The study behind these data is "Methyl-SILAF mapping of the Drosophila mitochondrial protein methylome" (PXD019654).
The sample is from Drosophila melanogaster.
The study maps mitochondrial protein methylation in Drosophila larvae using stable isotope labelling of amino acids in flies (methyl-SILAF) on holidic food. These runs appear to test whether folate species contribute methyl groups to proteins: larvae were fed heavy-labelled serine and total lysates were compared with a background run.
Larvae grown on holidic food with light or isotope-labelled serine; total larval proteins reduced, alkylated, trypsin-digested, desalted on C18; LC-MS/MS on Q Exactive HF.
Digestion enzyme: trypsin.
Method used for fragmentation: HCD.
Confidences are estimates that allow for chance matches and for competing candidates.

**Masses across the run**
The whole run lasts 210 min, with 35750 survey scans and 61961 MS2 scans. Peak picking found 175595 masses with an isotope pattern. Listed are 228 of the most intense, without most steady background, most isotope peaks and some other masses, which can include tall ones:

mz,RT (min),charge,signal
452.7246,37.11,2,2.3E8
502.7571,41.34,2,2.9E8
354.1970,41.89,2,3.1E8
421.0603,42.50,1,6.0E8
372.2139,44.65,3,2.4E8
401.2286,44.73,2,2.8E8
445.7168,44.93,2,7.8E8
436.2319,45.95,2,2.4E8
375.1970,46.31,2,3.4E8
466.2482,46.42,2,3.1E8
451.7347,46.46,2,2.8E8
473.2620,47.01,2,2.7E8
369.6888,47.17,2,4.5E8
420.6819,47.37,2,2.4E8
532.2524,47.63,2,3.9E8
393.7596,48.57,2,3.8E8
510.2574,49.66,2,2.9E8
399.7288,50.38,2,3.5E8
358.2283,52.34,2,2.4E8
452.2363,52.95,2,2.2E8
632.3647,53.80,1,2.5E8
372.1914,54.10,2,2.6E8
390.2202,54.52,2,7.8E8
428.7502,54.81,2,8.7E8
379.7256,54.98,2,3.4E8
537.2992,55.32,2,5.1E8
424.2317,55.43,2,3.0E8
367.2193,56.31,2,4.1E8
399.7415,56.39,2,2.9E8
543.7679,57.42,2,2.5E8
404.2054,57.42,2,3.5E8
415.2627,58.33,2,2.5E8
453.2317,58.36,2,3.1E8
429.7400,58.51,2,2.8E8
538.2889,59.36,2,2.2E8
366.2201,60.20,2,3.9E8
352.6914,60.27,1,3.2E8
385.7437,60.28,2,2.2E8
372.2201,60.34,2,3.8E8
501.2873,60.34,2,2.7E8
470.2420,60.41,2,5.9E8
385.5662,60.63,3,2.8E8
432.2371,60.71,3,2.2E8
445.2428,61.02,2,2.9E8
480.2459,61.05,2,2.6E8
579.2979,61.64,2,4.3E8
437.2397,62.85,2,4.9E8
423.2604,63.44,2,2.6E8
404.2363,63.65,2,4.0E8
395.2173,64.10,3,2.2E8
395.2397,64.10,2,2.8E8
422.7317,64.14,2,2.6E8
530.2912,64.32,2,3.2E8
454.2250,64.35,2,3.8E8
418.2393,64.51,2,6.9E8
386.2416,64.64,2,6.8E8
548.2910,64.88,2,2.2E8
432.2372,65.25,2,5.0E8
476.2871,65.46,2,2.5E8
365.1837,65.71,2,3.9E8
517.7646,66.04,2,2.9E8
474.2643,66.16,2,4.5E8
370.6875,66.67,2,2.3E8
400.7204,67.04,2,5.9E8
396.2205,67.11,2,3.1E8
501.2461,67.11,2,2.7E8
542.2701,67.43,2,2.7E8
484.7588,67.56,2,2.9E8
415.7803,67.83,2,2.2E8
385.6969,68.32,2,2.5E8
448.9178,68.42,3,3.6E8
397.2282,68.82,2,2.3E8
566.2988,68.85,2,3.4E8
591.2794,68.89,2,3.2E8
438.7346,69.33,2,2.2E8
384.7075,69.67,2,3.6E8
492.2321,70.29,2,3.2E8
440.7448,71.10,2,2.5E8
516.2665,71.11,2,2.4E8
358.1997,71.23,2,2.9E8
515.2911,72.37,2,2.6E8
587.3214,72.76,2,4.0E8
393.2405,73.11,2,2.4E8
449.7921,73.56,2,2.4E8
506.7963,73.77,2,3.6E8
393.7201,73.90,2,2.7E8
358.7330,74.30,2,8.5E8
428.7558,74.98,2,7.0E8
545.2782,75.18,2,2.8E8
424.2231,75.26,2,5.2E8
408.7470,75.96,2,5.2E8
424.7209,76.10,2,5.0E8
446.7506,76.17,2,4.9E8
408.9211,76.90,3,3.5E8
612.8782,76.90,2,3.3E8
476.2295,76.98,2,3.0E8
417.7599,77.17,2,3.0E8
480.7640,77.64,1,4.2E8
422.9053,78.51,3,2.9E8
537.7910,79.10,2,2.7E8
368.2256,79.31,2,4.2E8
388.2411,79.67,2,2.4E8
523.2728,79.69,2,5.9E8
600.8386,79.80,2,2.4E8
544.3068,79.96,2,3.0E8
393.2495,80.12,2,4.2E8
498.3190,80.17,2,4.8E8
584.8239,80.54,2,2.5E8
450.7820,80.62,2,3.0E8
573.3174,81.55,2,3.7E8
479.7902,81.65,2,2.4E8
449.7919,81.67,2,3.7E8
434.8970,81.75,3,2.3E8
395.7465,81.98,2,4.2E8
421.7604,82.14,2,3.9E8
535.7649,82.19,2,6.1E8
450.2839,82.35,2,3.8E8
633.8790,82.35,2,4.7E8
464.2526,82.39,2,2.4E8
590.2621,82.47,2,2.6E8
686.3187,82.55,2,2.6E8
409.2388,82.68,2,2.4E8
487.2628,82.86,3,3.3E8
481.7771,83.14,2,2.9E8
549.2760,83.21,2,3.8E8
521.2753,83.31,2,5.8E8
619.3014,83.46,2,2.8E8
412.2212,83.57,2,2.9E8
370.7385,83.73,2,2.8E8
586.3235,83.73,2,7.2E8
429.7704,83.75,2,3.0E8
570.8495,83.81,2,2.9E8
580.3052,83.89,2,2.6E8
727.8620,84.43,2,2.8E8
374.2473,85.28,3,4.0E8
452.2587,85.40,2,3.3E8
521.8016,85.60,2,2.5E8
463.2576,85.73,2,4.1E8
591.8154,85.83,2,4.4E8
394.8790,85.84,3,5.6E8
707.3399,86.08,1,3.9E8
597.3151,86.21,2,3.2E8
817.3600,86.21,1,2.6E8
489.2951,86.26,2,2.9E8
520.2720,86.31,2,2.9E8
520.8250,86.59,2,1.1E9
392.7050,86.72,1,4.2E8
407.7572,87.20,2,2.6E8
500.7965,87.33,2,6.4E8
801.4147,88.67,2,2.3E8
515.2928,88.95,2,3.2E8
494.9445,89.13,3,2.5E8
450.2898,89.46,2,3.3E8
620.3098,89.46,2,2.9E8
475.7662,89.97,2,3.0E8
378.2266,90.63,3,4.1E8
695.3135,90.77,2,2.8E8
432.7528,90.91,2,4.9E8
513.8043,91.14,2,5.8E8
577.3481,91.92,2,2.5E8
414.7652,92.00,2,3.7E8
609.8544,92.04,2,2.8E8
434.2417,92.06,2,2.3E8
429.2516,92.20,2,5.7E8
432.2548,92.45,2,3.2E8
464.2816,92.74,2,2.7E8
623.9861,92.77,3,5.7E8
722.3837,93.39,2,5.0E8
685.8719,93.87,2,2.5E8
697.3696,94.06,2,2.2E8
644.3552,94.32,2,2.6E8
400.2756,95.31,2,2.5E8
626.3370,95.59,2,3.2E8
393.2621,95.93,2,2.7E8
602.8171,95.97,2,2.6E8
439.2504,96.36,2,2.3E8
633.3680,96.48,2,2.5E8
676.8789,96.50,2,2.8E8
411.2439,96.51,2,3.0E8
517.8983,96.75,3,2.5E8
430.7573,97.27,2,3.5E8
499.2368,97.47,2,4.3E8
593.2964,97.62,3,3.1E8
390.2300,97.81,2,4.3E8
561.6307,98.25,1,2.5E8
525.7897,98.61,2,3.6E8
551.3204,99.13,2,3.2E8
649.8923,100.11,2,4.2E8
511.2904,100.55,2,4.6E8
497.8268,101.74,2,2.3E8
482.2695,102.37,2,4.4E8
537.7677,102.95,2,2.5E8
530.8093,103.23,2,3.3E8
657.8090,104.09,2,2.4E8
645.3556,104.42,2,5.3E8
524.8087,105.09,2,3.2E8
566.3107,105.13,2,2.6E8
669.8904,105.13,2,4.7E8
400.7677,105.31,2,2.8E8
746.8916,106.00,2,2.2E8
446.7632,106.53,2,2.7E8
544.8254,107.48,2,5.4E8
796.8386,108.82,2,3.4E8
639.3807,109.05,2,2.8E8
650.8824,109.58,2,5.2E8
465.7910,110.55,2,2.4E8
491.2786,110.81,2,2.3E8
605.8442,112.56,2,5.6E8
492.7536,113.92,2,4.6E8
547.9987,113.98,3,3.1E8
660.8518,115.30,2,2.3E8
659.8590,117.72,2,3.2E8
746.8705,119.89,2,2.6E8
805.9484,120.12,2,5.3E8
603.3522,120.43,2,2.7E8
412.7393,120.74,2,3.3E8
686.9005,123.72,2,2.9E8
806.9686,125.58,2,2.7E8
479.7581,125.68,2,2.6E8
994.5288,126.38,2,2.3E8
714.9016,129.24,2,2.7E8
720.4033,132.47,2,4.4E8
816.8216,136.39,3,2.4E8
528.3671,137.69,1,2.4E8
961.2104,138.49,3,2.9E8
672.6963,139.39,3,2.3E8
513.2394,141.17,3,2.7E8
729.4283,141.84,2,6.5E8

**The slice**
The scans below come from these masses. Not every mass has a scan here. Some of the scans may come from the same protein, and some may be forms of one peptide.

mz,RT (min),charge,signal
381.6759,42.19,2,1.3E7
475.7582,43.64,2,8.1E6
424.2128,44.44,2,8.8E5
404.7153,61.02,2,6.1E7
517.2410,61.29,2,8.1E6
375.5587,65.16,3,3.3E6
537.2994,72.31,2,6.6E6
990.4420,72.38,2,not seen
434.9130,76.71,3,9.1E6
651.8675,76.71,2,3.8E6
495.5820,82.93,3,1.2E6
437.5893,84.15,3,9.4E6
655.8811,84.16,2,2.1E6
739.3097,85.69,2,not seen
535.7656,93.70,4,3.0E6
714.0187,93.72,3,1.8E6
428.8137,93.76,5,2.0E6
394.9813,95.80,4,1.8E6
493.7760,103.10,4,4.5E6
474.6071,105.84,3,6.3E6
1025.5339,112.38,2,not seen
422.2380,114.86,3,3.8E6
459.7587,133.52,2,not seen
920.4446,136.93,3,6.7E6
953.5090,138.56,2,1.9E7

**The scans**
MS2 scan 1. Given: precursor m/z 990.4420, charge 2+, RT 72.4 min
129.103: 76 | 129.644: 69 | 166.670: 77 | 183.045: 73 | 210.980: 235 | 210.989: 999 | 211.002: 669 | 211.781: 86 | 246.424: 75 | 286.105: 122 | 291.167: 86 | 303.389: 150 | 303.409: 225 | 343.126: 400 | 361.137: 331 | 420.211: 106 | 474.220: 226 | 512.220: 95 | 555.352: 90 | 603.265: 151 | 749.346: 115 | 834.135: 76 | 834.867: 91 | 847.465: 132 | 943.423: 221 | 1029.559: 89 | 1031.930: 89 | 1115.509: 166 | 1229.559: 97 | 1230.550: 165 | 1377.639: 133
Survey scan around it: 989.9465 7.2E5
Annotation: none
Rank 1: no reliable match

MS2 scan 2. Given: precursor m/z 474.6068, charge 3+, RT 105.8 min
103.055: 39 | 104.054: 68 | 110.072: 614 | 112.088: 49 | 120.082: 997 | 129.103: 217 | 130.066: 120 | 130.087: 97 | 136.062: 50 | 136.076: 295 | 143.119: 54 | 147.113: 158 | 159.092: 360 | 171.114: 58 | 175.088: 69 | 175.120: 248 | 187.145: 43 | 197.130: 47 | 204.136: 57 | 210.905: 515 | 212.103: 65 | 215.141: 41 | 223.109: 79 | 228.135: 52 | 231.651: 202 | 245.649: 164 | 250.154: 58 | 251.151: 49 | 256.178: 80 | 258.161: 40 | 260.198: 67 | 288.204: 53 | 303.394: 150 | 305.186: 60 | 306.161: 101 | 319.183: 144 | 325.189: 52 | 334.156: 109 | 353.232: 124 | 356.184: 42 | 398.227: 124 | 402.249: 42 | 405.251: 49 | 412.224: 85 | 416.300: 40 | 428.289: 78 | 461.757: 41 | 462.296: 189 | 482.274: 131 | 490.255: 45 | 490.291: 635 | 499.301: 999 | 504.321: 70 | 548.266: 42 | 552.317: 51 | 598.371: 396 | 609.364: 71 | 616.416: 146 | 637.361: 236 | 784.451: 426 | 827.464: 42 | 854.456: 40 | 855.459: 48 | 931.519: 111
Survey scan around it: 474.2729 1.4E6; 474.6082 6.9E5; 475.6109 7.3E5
Annotation: 175.120: y(1) | 288.204: y(2) | 402.249: y(3) | 499.301: y(4) | 250.154: y(4)++ | 598.371: y(5) | 784.451: y(6) | 931.519: y(7) | 256.178: b(2) | 353.232: b(3) | 490.291: b(4) | 245.649: b(4)++ | 637.361: b(5) | 319.183: b(5)++ | 412.224: b(6)++ | 461.757: b(7)++ | 482.274: y(4)-NH3 | 462.296: a(4) | 609.364: a(5) | 197.130: internal VP | 212.103: internal PN | 228.135: internal NL | 306.161: internal FW-CO | 325.189: internal PNL | 334.156: internal FW | 110.072: H immonium | 112.088: R-NH3 immonium | 120.082: F immonium | 159.092: W immonium
Rank 1: RVPHFWVPNLR with an M+1 precursor 0.99

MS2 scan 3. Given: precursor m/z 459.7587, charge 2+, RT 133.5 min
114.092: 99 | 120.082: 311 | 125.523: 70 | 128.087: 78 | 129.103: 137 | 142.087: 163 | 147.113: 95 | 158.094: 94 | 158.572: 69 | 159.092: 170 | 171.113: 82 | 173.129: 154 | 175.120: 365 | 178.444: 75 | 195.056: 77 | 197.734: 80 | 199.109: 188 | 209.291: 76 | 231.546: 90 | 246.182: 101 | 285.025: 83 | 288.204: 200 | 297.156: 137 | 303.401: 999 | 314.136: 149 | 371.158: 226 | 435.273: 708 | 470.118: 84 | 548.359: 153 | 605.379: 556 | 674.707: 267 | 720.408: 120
Annotation: none
Rank 1: no reliable match

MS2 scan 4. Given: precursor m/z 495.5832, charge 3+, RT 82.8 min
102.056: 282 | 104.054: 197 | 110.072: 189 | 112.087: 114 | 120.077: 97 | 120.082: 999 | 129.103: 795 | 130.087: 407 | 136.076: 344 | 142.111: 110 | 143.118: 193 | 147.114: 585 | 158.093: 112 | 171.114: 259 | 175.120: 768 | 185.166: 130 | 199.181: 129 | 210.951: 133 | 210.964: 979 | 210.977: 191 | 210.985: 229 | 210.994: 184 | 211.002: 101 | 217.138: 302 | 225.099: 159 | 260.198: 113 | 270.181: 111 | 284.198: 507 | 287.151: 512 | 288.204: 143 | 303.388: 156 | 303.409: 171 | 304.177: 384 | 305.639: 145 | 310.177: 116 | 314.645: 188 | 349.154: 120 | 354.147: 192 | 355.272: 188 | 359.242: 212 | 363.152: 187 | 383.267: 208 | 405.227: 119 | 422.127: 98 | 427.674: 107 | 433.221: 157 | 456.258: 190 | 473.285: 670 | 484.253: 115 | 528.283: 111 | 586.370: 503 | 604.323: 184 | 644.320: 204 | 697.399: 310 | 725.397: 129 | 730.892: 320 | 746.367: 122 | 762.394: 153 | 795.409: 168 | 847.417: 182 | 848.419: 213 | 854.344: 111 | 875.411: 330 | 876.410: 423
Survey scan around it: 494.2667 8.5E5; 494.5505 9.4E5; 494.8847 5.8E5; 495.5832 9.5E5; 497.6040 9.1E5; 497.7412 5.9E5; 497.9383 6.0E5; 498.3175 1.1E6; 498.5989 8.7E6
Annotation: none
Rank 1: unassigned

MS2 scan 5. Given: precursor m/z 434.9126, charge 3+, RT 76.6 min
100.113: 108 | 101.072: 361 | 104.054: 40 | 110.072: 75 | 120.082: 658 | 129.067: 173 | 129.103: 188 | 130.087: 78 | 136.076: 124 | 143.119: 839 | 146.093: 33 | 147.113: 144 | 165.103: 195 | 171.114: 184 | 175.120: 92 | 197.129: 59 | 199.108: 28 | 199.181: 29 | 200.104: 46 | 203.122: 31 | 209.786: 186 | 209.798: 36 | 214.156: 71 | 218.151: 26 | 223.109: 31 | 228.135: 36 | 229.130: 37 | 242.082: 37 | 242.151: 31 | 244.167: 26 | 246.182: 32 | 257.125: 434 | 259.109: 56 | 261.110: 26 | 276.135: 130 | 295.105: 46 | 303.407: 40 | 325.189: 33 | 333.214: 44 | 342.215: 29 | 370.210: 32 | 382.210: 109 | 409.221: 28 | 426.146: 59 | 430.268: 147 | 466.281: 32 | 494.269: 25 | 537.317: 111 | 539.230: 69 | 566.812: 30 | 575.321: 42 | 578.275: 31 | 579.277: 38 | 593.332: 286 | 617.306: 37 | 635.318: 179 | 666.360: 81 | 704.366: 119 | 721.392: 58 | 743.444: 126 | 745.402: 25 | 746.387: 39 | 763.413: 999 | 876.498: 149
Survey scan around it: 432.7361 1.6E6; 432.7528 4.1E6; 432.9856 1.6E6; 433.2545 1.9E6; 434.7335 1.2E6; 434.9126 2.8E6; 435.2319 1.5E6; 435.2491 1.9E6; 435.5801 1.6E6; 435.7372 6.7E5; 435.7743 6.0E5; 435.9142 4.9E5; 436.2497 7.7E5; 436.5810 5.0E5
Annotation: 147.113: y(1) | 466.281: y(3) | 537.317: y(4) | 666.360: y(5) | 763.413: y(6) | 382.210: y(6)++ | 876.498: y(7) | 566.812: y(10)++ | 171.114: b(2) | 228.135: b(3) | 129.103: y(1)-H2O | 130.087: y(1)-NH3 | 745.402: y(6)-H2O | 746.387: y(6)-NH3 | 494.269: y(8)-NH3++ | 409.221: b(5)-H2O | 143.119: a(2) | 242.151: internal LGA | 257.125: internal GAQ | 370.210: internal LGAQ | 617.306: internal PEAYR | 101.072: Q immonium | 136.076: Y immonium
Rank 1: GLGAQLPEAYRK 0.99

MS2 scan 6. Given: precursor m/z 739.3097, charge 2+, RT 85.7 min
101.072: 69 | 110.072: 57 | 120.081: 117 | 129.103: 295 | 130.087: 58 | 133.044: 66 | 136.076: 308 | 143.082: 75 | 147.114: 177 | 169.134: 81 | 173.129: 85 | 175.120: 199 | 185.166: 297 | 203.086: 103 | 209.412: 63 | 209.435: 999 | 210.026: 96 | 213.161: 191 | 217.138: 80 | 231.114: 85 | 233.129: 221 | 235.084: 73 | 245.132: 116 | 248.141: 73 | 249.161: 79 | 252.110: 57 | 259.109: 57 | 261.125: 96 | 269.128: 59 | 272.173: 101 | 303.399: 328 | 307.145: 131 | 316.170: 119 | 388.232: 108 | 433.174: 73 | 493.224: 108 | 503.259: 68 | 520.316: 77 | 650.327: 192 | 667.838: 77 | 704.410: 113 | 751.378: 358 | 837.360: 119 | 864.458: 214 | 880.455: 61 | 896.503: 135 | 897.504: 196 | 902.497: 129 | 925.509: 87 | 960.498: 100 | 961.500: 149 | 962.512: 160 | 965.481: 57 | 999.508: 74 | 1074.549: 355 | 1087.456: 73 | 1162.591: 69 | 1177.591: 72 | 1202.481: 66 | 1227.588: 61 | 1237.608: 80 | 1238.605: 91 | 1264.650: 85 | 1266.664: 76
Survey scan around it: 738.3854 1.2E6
Annotation: 147.114: y(1) | 307.145: y(2) | 493.224: y(3) | 837.360: y(6) | 1087.456: y(8) | 1202.481: y(9) | 129.103: y(1)-H2O | 130.087: y(1)-NH3 | 259.109: b(2)-NH3 | 101.072: a(1) | 248.141: a(2) | 120.081: F immonium | 133.044: C(cam) immonium | 136.076: Y immonium
Rank 1: QFDSYNTEWC(+57.02)K 0.99

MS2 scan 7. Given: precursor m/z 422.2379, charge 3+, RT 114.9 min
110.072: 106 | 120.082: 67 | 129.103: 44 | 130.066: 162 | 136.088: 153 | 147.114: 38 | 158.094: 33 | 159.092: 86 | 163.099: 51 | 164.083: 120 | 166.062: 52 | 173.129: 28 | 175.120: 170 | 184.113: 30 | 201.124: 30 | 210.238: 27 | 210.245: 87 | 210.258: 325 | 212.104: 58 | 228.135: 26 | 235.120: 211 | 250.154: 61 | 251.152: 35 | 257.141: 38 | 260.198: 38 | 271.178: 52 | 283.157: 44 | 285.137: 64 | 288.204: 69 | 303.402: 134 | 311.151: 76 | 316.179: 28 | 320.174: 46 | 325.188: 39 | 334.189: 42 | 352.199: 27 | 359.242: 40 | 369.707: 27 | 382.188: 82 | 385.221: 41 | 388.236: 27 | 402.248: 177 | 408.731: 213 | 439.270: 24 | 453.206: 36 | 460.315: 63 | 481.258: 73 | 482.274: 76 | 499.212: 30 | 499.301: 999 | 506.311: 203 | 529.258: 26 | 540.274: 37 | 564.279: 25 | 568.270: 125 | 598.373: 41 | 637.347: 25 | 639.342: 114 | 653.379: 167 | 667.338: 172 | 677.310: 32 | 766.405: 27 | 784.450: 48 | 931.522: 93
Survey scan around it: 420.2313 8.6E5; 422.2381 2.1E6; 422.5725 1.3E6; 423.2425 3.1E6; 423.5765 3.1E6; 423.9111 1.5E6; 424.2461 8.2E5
Annotation: 175.120: y(1) | 288.204: y(2) | 402.248: y(3) | 499.301: y(4) | 250.154: y(4)++ | 598.373: y(5) | 784.450: y(6) | 931.522: y(7) | 334.189: b(3) | 481.258: b(4) | 667.338: b(5) | 766.405: b(6) | 158.094: y(1)-NH3 | 271.178: y(2)-NH3 | 385.221: y(3)-NH3 | 482.274: y(4)-NH3 | 316.179: b(3)-H2O | 639.342: a(5) | 212.104: internal PN | 228.135: internal NL | 235.120: internal PH | 257.141: internal HF-CO | 285.137: internal HF | 325.188: internal PNL | 382.188: internal PHF | 568.270: internal PHFW | 110.072: H immonium | 120.082: F immonium | 159.092: W immonium
Rank 1: VPHFWVPNLR 0.99

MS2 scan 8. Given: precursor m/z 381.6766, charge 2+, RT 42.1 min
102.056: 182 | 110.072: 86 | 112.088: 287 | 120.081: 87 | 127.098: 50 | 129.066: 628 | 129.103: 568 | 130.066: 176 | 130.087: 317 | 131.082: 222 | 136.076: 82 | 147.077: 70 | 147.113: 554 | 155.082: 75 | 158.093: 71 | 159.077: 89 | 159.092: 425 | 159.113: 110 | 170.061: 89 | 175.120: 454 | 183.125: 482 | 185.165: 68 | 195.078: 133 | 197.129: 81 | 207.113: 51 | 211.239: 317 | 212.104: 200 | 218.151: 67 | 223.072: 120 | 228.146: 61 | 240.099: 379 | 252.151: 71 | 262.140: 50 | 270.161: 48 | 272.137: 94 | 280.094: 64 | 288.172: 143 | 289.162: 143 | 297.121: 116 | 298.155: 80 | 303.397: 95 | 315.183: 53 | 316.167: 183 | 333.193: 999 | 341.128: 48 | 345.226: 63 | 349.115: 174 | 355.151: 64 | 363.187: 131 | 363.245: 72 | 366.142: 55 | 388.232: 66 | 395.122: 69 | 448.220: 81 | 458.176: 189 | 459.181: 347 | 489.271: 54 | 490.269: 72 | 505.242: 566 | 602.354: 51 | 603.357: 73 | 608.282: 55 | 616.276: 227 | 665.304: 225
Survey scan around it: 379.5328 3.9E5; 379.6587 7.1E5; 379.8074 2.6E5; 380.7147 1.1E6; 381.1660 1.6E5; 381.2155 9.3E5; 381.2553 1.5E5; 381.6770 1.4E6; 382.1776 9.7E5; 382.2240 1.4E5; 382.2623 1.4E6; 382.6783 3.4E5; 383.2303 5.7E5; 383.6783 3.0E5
Annotation: 147.113: y(1) | 218.151: y(2) | 129.103: y(1)-H2O | 130.087: y(1)-NH3 | 240.099: b(2)-H2O | 102.056: E immonium
Rank 1: QENGDAK with an M+1 precursor 0.30; or something unlisted 0.70

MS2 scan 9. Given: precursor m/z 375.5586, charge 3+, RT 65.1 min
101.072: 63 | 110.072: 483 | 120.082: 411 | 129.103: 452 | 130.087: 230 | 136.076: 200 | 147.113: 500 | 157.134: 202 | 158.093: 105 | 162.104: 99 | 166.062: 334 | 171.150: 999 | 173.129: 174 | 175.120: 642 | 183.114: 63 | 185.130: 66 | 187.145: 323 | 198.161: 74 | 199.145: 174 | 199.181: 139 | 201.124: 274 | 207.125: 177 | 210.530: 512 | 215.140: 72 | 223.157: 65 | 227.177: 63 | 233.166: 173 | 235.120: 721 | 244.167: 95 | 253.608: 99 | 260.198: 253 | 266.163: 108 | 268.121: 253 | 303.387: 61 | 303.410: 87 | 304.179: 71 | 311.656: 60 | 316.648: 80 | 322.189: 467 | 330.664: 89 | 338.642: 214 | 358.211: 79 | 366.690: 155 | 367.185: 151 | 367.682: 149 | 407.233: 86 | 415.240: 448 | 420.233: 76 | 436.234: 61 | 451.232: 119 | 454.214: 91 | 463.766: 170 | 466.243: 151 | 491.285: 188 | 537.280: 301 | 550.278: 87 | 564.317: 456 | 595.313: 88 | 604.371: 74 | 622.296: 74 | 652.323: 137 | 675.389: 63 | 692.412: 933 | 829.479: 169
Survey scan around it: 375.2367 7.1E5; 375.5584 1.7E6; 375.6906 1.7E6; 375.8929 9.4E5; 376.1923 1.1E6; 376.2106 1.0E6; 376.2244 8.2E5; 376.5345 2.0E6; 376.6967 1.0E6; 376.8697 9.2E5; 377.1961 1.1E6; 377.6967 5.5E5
Annotation: 175.120: y(1) | 322.189: y(2) | 451.232: y(3) | 564.317: y(4) | 692.412: y(5) | 829.479: y(6) | 415.240: y(6)++ | 463.766: y(7)++ | 199.145: b(2) | 158.093: y(1)-NH3 | 304.179: y(2)-H2O | 675.389: y(5)-NH3 | 171.150: a(2) | 207.125: internal PH-CO | 235.120: internal PH | 266.163: internal HK | 110.072: H immonium | 120.082: F immonium
Rank 1: VVPHKLEFR 0.99

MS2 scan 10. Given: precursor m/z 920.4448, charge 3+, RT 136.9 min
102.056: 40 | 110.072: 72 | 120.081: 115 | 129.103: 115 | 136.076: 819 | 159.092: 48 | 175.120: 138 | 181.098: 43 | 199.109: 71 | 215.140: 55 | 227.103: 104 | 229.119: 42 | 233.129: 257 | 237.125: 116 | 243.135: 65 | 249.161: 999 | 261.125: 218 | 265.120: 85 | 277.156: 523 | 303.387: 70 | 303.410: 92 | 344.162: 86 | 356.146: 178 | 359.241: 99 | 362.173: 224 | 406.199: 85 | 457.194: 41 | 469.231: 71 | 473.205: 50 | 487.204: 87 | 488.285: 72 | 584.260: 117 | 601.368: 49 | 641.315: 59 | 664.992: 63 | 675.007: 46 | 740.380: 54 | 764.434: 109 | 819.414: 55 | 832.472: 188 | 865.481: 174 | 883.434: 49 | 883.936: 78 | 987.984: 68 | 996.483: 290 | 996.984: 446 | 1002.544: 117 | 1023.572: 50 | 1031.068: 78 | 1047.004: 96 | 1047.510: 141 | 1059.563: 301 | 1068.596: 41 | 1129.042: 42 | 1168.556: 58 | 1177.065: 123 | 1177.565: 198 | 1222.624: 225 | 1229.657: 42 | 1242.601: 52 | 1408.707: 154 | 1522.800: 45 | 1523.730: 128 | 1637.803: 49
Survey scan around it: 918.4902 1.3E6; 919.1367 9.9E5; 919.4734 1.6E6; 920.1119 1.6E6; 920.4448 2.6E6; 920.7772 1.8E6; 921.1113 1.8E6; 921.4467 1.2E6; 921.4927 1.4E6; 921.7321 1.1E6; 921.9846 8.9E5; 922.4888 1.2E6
Annotation: 175.120: y(1) | 359.241: y(3) | 488.285: y(4) | 601.368: y(5) | 764.434: y(6) | 865.481: y(7) | 1002.544: y(8) | 1059.563: y(9) | 1222.624: y(10) | 1408.707: y(11) | 1523.730: y(12) | 883.434: y(14)++ | 996.483: y(16)++ | 1047.004: y(17)++ | 1177.065: y(19)++ | 277.156: b(2) | 406.199: b(3) | 1168.556: y(19)-NH3++ | 249.161: a(2) | 181.098: internal TP-H2O | 199.109: internal TP | 215.140: internal LE-CO | 227.103: internal EP | 229.119: internal ID | 233.129: internal PY-CO | 237.125: internal YT-CO | 243.135: internal LE | 261.125: internal PY | 265.120: internal YT | 344.162: internal PYT-H2O | 356.146: internal PEE | 362.173: internal PYT | 457.194: internal TPEE | 469.231: internal PEEI | 487.204: internal EEID | 584.260: internal PEEID | 102.056: E immonium | 110.072: H immonium | 136.076: Y immonium | 159.092: W immonium | 883.936: y(14)++ isotope | 996.984: y(16)++ isotope | 1047.510: y(17)++ isotope | 1177.565: y(19)++ isotope
Rank 1: YLEPYTPEEIDWYGHTYLEAIR with an M+1 precursor 0.99

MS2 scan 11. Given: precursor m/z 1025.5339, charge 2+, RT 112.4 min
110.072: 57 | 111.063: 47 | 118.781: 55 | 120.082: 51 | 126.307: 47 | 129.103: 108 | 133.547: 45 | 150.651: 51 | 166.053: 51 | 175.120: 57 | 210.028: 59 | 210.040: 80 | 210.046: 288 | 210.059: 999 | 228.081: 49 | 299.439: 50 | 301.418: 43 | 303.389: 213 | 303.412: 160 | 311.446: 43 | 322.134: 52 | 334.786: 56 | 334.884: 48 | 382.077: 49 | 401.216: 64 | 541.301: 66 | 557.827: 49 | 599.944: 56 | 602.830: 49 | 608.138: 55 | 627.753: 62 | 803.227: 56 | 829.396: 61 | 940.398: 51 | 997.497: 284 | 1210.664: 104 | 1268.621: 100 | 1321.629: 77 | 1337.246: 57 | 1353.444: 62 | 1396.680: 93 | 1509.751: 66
Annotation: 175.120: y(1) | 401.216: y(3) | 829.396: y(7) | 997.497: y(9) | 1268.621: y(12) | 1396.680: y(13) | 1509.751: y(14) | 541.301: b(5)
Rank 1: EVLQALQN(+0.98)GVPALADEPER 0.85; or something unlisted 0.15

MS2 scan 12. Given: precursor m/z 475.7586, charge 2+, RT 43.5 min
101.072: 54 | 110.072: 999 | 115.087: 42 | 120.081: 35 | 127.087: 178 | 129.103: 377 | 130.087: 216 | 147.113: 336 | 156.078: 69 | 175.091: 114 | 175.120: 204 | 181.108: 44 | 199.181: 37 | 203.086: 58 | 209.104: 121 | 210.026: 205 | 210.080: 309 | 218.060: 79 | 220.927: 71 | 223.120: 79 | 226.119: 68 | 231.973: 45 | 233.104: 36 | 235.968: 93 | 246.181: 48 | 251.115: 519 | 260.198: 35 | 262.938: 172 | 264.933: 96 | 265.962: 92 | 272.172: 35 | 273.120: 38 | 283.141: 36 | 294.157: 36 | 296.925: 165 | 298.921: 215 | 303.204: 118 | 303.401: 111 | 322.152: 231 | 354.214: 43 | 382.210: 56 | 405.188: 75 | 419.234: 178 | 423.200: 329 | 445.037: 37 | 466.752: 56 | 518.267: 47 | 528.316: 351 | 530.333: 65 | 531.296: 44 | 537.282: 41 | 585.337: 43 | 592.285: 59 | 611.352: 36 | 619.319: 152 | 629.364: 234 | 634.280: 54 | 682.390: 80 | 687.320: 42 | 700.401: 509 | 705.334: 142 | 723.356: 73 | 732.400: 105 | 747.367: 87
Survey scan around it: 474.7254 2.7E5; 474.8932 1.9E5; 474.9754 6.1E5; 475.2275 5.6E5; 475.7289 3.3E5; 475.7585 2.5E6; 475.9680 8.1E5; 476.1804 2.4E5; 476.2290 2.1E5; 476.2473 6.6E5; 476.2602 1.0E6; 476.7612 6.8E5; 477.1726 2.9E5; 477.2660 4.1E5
Annotation: 147.113: y(1) | 246.181: y(2) | 303.204: y(3) | 528.316: y(5) | 629.364: y(6) | 700.401: y(7) | 419.234: y(8)++ | 251.115: b(2) | 322.152: b(3) | 423.200: b(4) | 705.334: b(7) | 129.103: y(1)-H2O | 130.087: y(1)-NH3 | 611.352: y(6)-H2O | 682.390: y(7)-H2O | 233.104: b(2)-H2O | 405.188: b(4)-H2O | 687.320: b(7)-H2O | 223.120: a(2) | 294.157: a(3) | 466.752: p-H2O++ | 181.108: internal HA-CO | 209.104: internal HA | 226.119: internal PQ | 283.141: internal PQG | 382.210: internal PQGV | 101.072: Q immonium | 110.072: H immonium
Rank 1: (+42.01)-AHATPQGVK 0.99

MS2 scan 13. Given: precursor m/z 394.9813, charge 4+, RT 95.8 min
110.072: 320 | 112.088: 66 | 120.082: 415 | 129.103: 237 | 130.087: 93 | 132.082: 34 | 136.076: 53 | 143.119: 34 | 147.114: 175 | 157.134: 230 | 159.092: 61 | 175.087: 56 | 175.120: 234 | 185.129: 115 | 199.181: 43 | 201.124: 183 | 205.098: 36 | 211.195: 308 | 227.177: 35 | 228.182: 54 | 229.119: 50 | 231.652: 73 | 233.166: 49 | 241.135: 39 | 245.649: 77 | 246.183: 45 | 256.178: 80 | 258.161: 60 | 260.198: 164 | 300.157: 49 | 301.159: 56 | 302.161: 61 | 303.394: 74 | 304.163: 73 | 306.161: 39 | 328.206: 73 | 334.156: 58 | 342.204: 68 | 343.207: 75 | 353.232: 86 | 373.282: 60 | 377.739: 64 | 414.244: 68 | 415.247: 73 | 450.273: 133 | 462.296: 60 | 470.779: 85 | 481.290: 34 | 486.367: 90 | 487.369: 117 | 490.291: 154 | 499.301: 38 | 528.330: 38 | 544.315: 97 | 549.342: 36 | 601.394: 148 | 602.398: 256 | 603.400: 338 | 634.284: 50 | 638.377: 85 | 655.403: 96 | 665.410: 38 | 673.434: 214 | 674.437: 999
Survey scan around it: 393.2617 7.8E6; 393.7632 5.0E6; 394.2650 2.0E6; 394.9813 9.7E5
Annotation: 175.120: y(1) | 655.403: y(5) | 328.206: y(5)++ | 377.739: y(6)++ | 470.779: y(7)++ | 544.315: y(8)++ | 256.178: b(2) | 353.232: b(3) | 490.291: b(4) | 245.649: b(4)++ | 638.377: y(5)-NH3 | 228.182: a(2) | 462.296: a(4) | 481.290: internal PNLR | 110.072: H immonium | 112.088: R-NH3 immonium | 120.082: F immonium | 159.092: W immonium
Rank 1: RVPHFWVPNLRR 0.99

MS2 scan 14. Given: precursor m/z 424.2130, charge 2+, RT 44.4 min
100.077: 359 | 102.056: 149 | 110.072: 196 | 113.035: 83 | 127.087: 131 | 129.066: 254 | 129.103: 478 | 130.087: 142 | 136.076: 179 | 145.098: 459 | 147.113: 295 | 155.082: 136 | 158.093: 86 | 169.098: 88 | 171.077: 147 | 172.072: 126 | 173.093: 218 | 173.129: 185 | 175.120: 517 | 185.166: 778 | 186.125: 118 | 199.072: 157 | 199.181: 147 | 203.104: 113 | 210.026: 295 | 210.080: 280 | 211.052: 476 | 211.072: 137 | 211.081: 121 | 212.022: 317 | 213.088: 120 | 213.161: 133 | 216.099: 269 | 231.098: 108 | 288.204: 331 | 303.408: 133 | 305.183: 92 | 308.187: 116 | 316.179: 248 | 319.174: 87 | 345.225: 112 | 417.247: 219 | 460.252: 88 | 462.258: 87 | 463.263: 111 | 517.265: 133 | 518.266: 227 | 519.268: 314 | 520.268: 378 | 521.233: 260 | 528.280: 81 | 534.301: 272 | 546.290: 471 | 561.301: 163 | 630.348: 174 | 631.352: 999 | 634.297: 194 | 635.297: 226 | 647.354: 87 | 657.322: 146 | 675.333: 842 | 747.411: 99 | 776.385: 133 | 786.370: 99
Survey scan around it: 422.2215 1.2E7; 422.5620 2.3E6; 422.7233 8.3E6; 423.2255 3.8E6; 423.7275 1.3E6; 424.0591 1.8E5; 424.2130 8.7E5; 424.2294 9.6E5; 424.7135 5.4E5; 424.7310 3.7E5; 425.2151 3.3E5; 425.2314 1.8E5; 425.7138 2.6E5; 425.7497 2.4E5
Annotation: 175.120: y(1) | 288.204: y(2) | 417.247: y(3) | 546.290: y(4) | 675.333: y(5) | 776.385: y(6) | 173.093: b(2) | 158.093: y(1)-NH3 | 528.280: y(4)-H2O | 657.322: y(5)-H2O | 155.082: b(2)-H2O | 145.098: a(2) | 102.056: E immonium
Rank 1: ATEEELR 0.99

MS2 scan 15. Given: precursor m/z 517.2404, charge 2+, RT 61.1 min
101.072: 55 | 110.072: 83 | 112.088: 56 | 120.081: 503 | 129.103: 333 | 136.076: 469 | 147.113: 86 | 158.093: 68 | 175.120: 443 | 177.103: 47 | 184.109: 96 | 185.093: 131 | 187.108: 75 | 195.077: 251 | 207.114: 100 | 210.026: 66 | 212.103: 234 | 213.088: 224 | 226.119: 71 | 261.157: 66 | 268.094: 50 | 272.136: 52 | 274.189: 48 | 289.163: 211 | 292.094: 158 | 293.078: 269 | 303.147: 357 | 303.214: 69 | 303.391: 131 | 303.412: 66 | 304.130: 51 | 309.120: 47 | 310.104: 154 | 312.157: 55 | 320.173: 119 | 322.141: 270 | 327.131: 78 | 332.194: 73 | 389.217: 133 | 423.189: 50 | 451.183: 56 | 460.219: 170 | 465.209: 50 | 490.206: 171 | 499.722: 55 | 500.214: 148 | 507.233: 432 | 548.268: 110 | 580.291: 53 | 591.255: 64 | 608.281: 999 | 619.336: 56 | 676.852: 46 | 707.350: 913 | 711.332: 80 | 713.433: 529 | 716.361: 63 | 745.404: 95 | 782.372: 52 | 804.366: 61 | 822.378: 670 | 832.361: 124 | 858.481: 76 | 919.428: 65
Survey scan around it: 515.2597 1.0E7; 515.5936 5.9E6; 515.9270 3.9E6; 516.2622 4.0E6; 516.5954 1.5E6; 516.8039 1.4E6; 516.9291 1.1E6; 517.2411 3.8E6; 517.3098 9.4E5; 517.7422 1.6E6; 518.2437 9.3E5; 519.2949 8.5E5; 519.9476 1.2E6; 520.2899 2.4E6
Annotation: 175.120: y(1) | 707.350: y(6) | 822.378: y(7) | 919.428: y(8) | 460.219: y(8)++ | 212.103: b(2) | 327.131: b(3) | 158.093: y(1)-NH3 | 804.366: y(7)-H2O | 195.077: b(2)-NH3 | 309.120: b(3)-H2O | 310.104: b(3)-NH3 | 184.109: a(2) | 112.088: R-NH3 immonium
Rank 1: NPDASTLC(+57.02)R 0.60; or something unlisted 0.40

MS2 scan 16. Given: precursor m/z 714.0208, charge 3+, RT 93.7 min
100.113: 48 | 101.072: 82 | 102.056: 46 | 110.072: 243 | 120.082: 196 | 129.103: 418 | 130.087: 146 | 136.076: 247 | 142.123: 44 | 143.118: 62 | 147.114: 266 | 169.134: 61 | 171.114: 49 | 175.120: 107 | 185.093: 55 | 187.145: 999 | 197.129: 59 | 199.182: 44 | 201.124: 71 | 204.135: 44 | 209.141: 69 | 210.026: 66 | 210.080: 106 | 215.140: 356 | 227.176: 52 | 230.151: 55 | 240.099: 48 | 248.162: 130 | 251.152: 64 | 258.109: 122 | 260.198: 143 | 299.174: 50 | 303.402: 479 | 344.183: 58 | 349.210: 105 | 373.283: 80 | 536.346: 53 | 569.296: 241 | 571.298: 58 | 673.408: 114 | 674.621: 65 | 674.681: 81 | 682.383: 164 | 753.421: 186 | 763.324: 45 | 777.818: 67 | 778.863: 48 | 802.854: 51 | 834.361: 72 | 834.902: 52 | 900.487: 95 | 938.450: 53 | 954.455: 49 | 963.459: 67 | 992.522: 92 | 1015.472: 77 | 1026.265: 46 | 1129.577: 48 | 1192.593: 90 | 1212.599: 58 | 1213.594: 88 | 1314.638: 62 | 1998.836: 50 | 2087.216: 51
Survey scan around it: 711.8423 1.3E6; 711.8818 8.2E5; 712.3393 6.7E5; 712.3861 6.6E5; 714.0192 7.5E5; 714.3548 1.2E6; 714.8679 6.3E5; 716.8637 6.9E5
Annotation: 147.114: y(1) | 260.198: y(2) | 373.283: y(3) | 187.145: y(3)++ | 536.346: y(4) | 673.408: y(5) | 992.522: y(8) | 1129.577: y(9) | 834.902: y(13)++ | 963.459: y(15)++ | 215.140: b(2) | 344.183: b(3) | 802.854: b(13)++ | 129.103: y(1)-H2O | 130.087: y(1)-NH3 | 954.455: y(15)-H2O++ | 197.129: b(2)-H2O | 199.182: internal LL-CO | 227.176: internal LL | 240.099: internal EQ-H2O | 251.152: internal IH | 258.109: internal EQ | 101.072: Q immonium | 102.056: E immonium | 110.072: H immonium | 120.082: F immonium | 136.076: Y immonium
Rank 1: TLEQIHEC(+57.02)HGFDHYLLK 0.99

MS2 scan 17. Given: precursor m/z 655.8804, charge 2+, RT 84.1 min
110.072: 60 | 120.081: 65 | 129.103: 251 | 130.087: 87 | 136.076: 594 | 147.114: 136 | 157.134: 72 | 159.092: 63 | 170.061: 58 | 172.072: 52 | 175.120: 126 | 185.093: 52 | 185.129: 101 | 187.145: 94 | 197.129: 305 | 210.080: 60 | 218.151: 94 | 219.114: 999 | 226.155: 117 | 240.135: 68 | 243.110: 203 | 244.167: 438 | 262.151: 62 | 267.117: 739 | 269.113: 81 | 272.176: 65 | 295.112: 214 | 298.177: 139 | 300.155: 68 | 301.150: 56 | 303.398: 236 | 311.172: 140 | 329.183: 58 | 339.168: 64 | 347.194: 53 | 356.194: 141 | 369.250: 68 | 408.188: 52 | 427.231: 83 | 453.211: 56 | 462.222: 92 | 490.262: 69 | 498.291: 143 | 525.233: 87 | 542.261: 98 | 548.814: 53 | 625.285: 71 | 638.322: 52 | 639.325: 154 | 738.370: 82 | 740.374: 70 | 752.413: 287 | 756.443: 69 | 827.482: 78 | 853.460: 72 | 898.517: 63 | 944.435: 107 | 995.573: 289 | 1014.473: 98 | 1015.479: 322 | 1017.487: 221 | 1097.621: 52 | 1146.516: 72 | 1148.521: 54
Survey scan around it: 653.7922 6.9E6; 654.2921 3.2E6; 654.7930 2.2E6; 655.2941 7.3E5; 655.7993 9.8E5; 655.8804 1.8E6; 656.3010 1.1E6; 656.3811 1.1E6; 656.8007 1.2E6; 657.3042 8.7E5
Annotation: 147.114: y(1) | 244.167: y(2) | 756.443: y(6) | 827.482: y(7) | 898.517: y(8) | 995.573: y(9) | 498.291: y(9)++ | 548.814: y(10)++ | 129.103: y(1)-H2O | 130.087: y(1)-NH3 | 226.155: y(2)-H2O | 197.129: b(2)-H2O | 298.177: b(3)-H2O | 187.145: a(2) | 240.135: internal PAA | 300.155: internal TTP | 639.325: internal PAAVHY | 110.072: H immonium | 136.076: Y immonium
Rank 1: LTTPAAVHYIPK 0.99

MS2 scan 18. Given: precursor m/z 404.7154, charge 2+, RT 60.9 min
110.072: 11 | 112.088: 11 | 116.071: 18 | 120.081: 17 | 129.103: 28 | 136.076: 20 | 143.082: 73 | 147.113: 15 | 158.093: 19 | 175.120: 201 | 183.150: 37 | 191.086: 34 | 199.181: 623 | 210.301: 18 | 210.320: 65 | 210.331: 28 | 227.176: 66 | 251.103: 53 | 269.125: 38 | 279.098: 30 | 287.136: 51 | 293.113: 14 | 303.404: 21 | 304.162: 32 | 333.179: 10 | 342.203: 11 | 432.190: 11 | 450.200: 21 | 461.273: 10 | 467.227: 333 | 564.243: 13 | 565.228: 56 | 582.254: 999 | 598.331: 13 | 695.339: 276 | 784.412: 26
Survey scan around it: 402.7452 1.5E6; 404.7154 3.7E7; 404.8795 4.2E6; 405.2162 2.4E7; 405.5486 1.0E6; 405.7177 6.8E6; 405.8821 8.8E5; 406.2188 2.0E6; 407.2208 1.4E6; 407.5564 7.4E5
Annotation: 147.113: y(1) | 582.254: y(5) | 695.339: y(6) | 227.176: b(2) | 129.103: y(1)-H2O | 564.243: y(5)-H2O | 565.228: y(5)-NH3 | 199.181: a(2)
Rank 1: LLSSC(+57.02)TK 0.45; or something unlisted 0.55
Probably mixed in: SMPLWHKGEK [z=3] - 333.179: y(3) | 461.273: y(4) | 598.331: y(5) | 784.412: y(6)

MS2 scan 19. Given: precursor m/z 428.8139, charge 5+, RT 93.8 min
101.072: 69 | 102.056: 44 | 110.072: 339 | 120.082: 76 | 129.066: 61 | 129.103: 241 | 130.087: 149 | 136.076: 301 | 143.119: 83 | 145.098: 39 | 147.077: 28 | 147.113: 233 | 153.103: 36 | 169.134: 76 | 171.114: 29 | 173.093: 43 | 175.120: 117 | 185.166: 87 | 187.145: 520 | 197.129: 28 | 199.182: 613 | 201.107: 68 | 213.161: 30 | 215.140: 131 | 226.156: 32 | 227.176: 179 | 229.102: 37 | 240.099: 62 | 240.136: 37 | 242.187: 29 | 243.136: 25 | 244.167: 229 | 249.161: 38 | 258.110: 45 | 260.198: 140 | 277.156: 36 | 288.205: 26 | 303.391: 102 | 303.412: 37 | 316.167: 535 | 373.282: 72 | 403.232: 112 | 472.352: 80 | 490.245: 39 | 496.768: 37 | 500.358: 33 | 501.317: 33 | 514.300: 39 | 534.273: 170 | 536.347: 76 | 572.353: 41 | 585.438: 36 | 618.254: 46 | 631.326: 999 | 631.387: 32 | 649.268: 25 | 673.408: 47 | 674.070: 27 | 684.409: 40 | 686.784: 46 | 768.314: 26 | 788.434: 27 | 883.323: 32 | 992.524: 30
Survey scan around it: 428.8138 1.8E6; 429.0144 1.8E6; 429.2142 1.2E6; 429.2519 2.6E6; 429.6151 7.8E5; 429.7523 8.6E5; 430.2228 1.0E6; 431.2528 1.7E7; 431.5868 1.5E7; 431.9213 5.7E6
The same neutral mass as scan 16, at another charge and at about the same time. Recurring here: scan 16's b(2), y(1), y(2), y(3), y(3)++, y(4), y(5) and y(8).
Annotation: 147.113: y(1) | 260.198: y(2) | 373.282: y(3) | 187.145: y(3)++ | 536.347: y(4) | 673.408: y(5) | 788.434: y(6) | 992.524: y(8) | 496.768: y(8)++ | 215.140: b(2) | 129.103: y(1)-H2O | 130.087: y(1)-NH3 | 242.187: y(2)-H2O | 197.129: b(2)-H2O | 101.072: Q immonium | 102.056: E immonium | 110.072: H immonium | 120.082: F immonium | 136.076: Y immonium
Rank 1: TLEQIHEC(+57.02)HGFDHYLLK 0.99

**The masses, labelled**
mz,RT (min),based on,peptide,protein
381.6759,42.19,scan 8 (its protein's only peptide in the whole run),QENGDAK with an M+1 precursor (only a guess),"Sh3beta, if the peptide is right (rests on one peptide)"
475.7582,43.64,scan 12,(+42.01)-AHATPQGVK,mRpL28
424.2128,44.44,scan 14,ATEEELR,FI02859p (B5RIJ4)
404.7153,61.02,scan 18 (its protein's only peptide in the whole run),LLSSC(+57.02)TK (only a guess),"Obp50b, if the peptide is right (rests on one peptide)"
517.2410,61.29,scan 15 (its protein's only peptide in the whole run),NPDASTLC(+57.02)R (uncertain),"drd, if the peptide is right (rests on one peptide)"
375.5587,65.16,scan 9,VVPHKLEFR,mRpL28
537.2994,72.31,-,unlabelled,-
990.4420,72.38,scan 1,unlabelled,-
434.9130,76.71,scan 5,GLGAQLPEAYRK,mRpL28
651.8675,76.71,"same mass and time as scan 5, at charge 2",GLGAQLPEAYRK,mRpL28
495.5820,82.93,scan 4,unlabelled,-
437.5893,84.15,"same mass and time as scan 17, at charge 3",LTTPAAVHYIPK,mRpL28
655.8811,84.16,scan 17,LTTPAAVHYIPK,mRpL28
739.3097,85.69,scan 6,QFDSYNTEWC(+57.02)K,FI02859p (B5RIJ4)
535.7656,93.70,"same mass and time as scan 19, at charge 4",TLEQIHEC(+57.02)HGFDHYLLK,mRpL28
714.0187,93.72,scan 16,TLEQIHEC(+57.02)HGFDHYLLK,mRpL28
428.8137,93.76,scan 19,TLEQIHEC(+57.02)HGFDHYLLK,mRpL28
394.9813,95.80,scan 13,RVPHFWVPNLRR,mRpL28
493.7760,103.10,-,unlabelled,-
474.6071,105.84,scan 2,RVPHFWVPNLR with an M+1 precursor,mRpL28
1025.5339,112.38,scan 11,EVLQALQN(+0.98)GVPALADEPER,mRpL28
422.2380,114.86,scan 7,VPHFWVPNLR,mRpL28
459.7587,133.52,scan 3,unlabelled,-
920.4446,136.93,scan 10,YLEPYTPEEIDWYGHTYLEAIR with an M+1 precursor,mRpL28
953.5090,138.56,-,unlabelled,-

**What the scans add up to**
- Scans 2, 5, 7, 9, 10, 11, 12, 13, 16, 17 and 19: 10 peptides of Large ribosomal subunit protein bL28m (mRpL28, Q9VMX0). These scans cover residues 2-10, 24-35, 42-53, 105-116, 136-152, 169-187, 198-219 and 231-239 of its 302 residues.
- Scans 6 and 14: 2 peptides of FI02859p (CG12338-RA, B5RIJ4). These scans cover residues 135-141 and 254-264 of its 352 residues.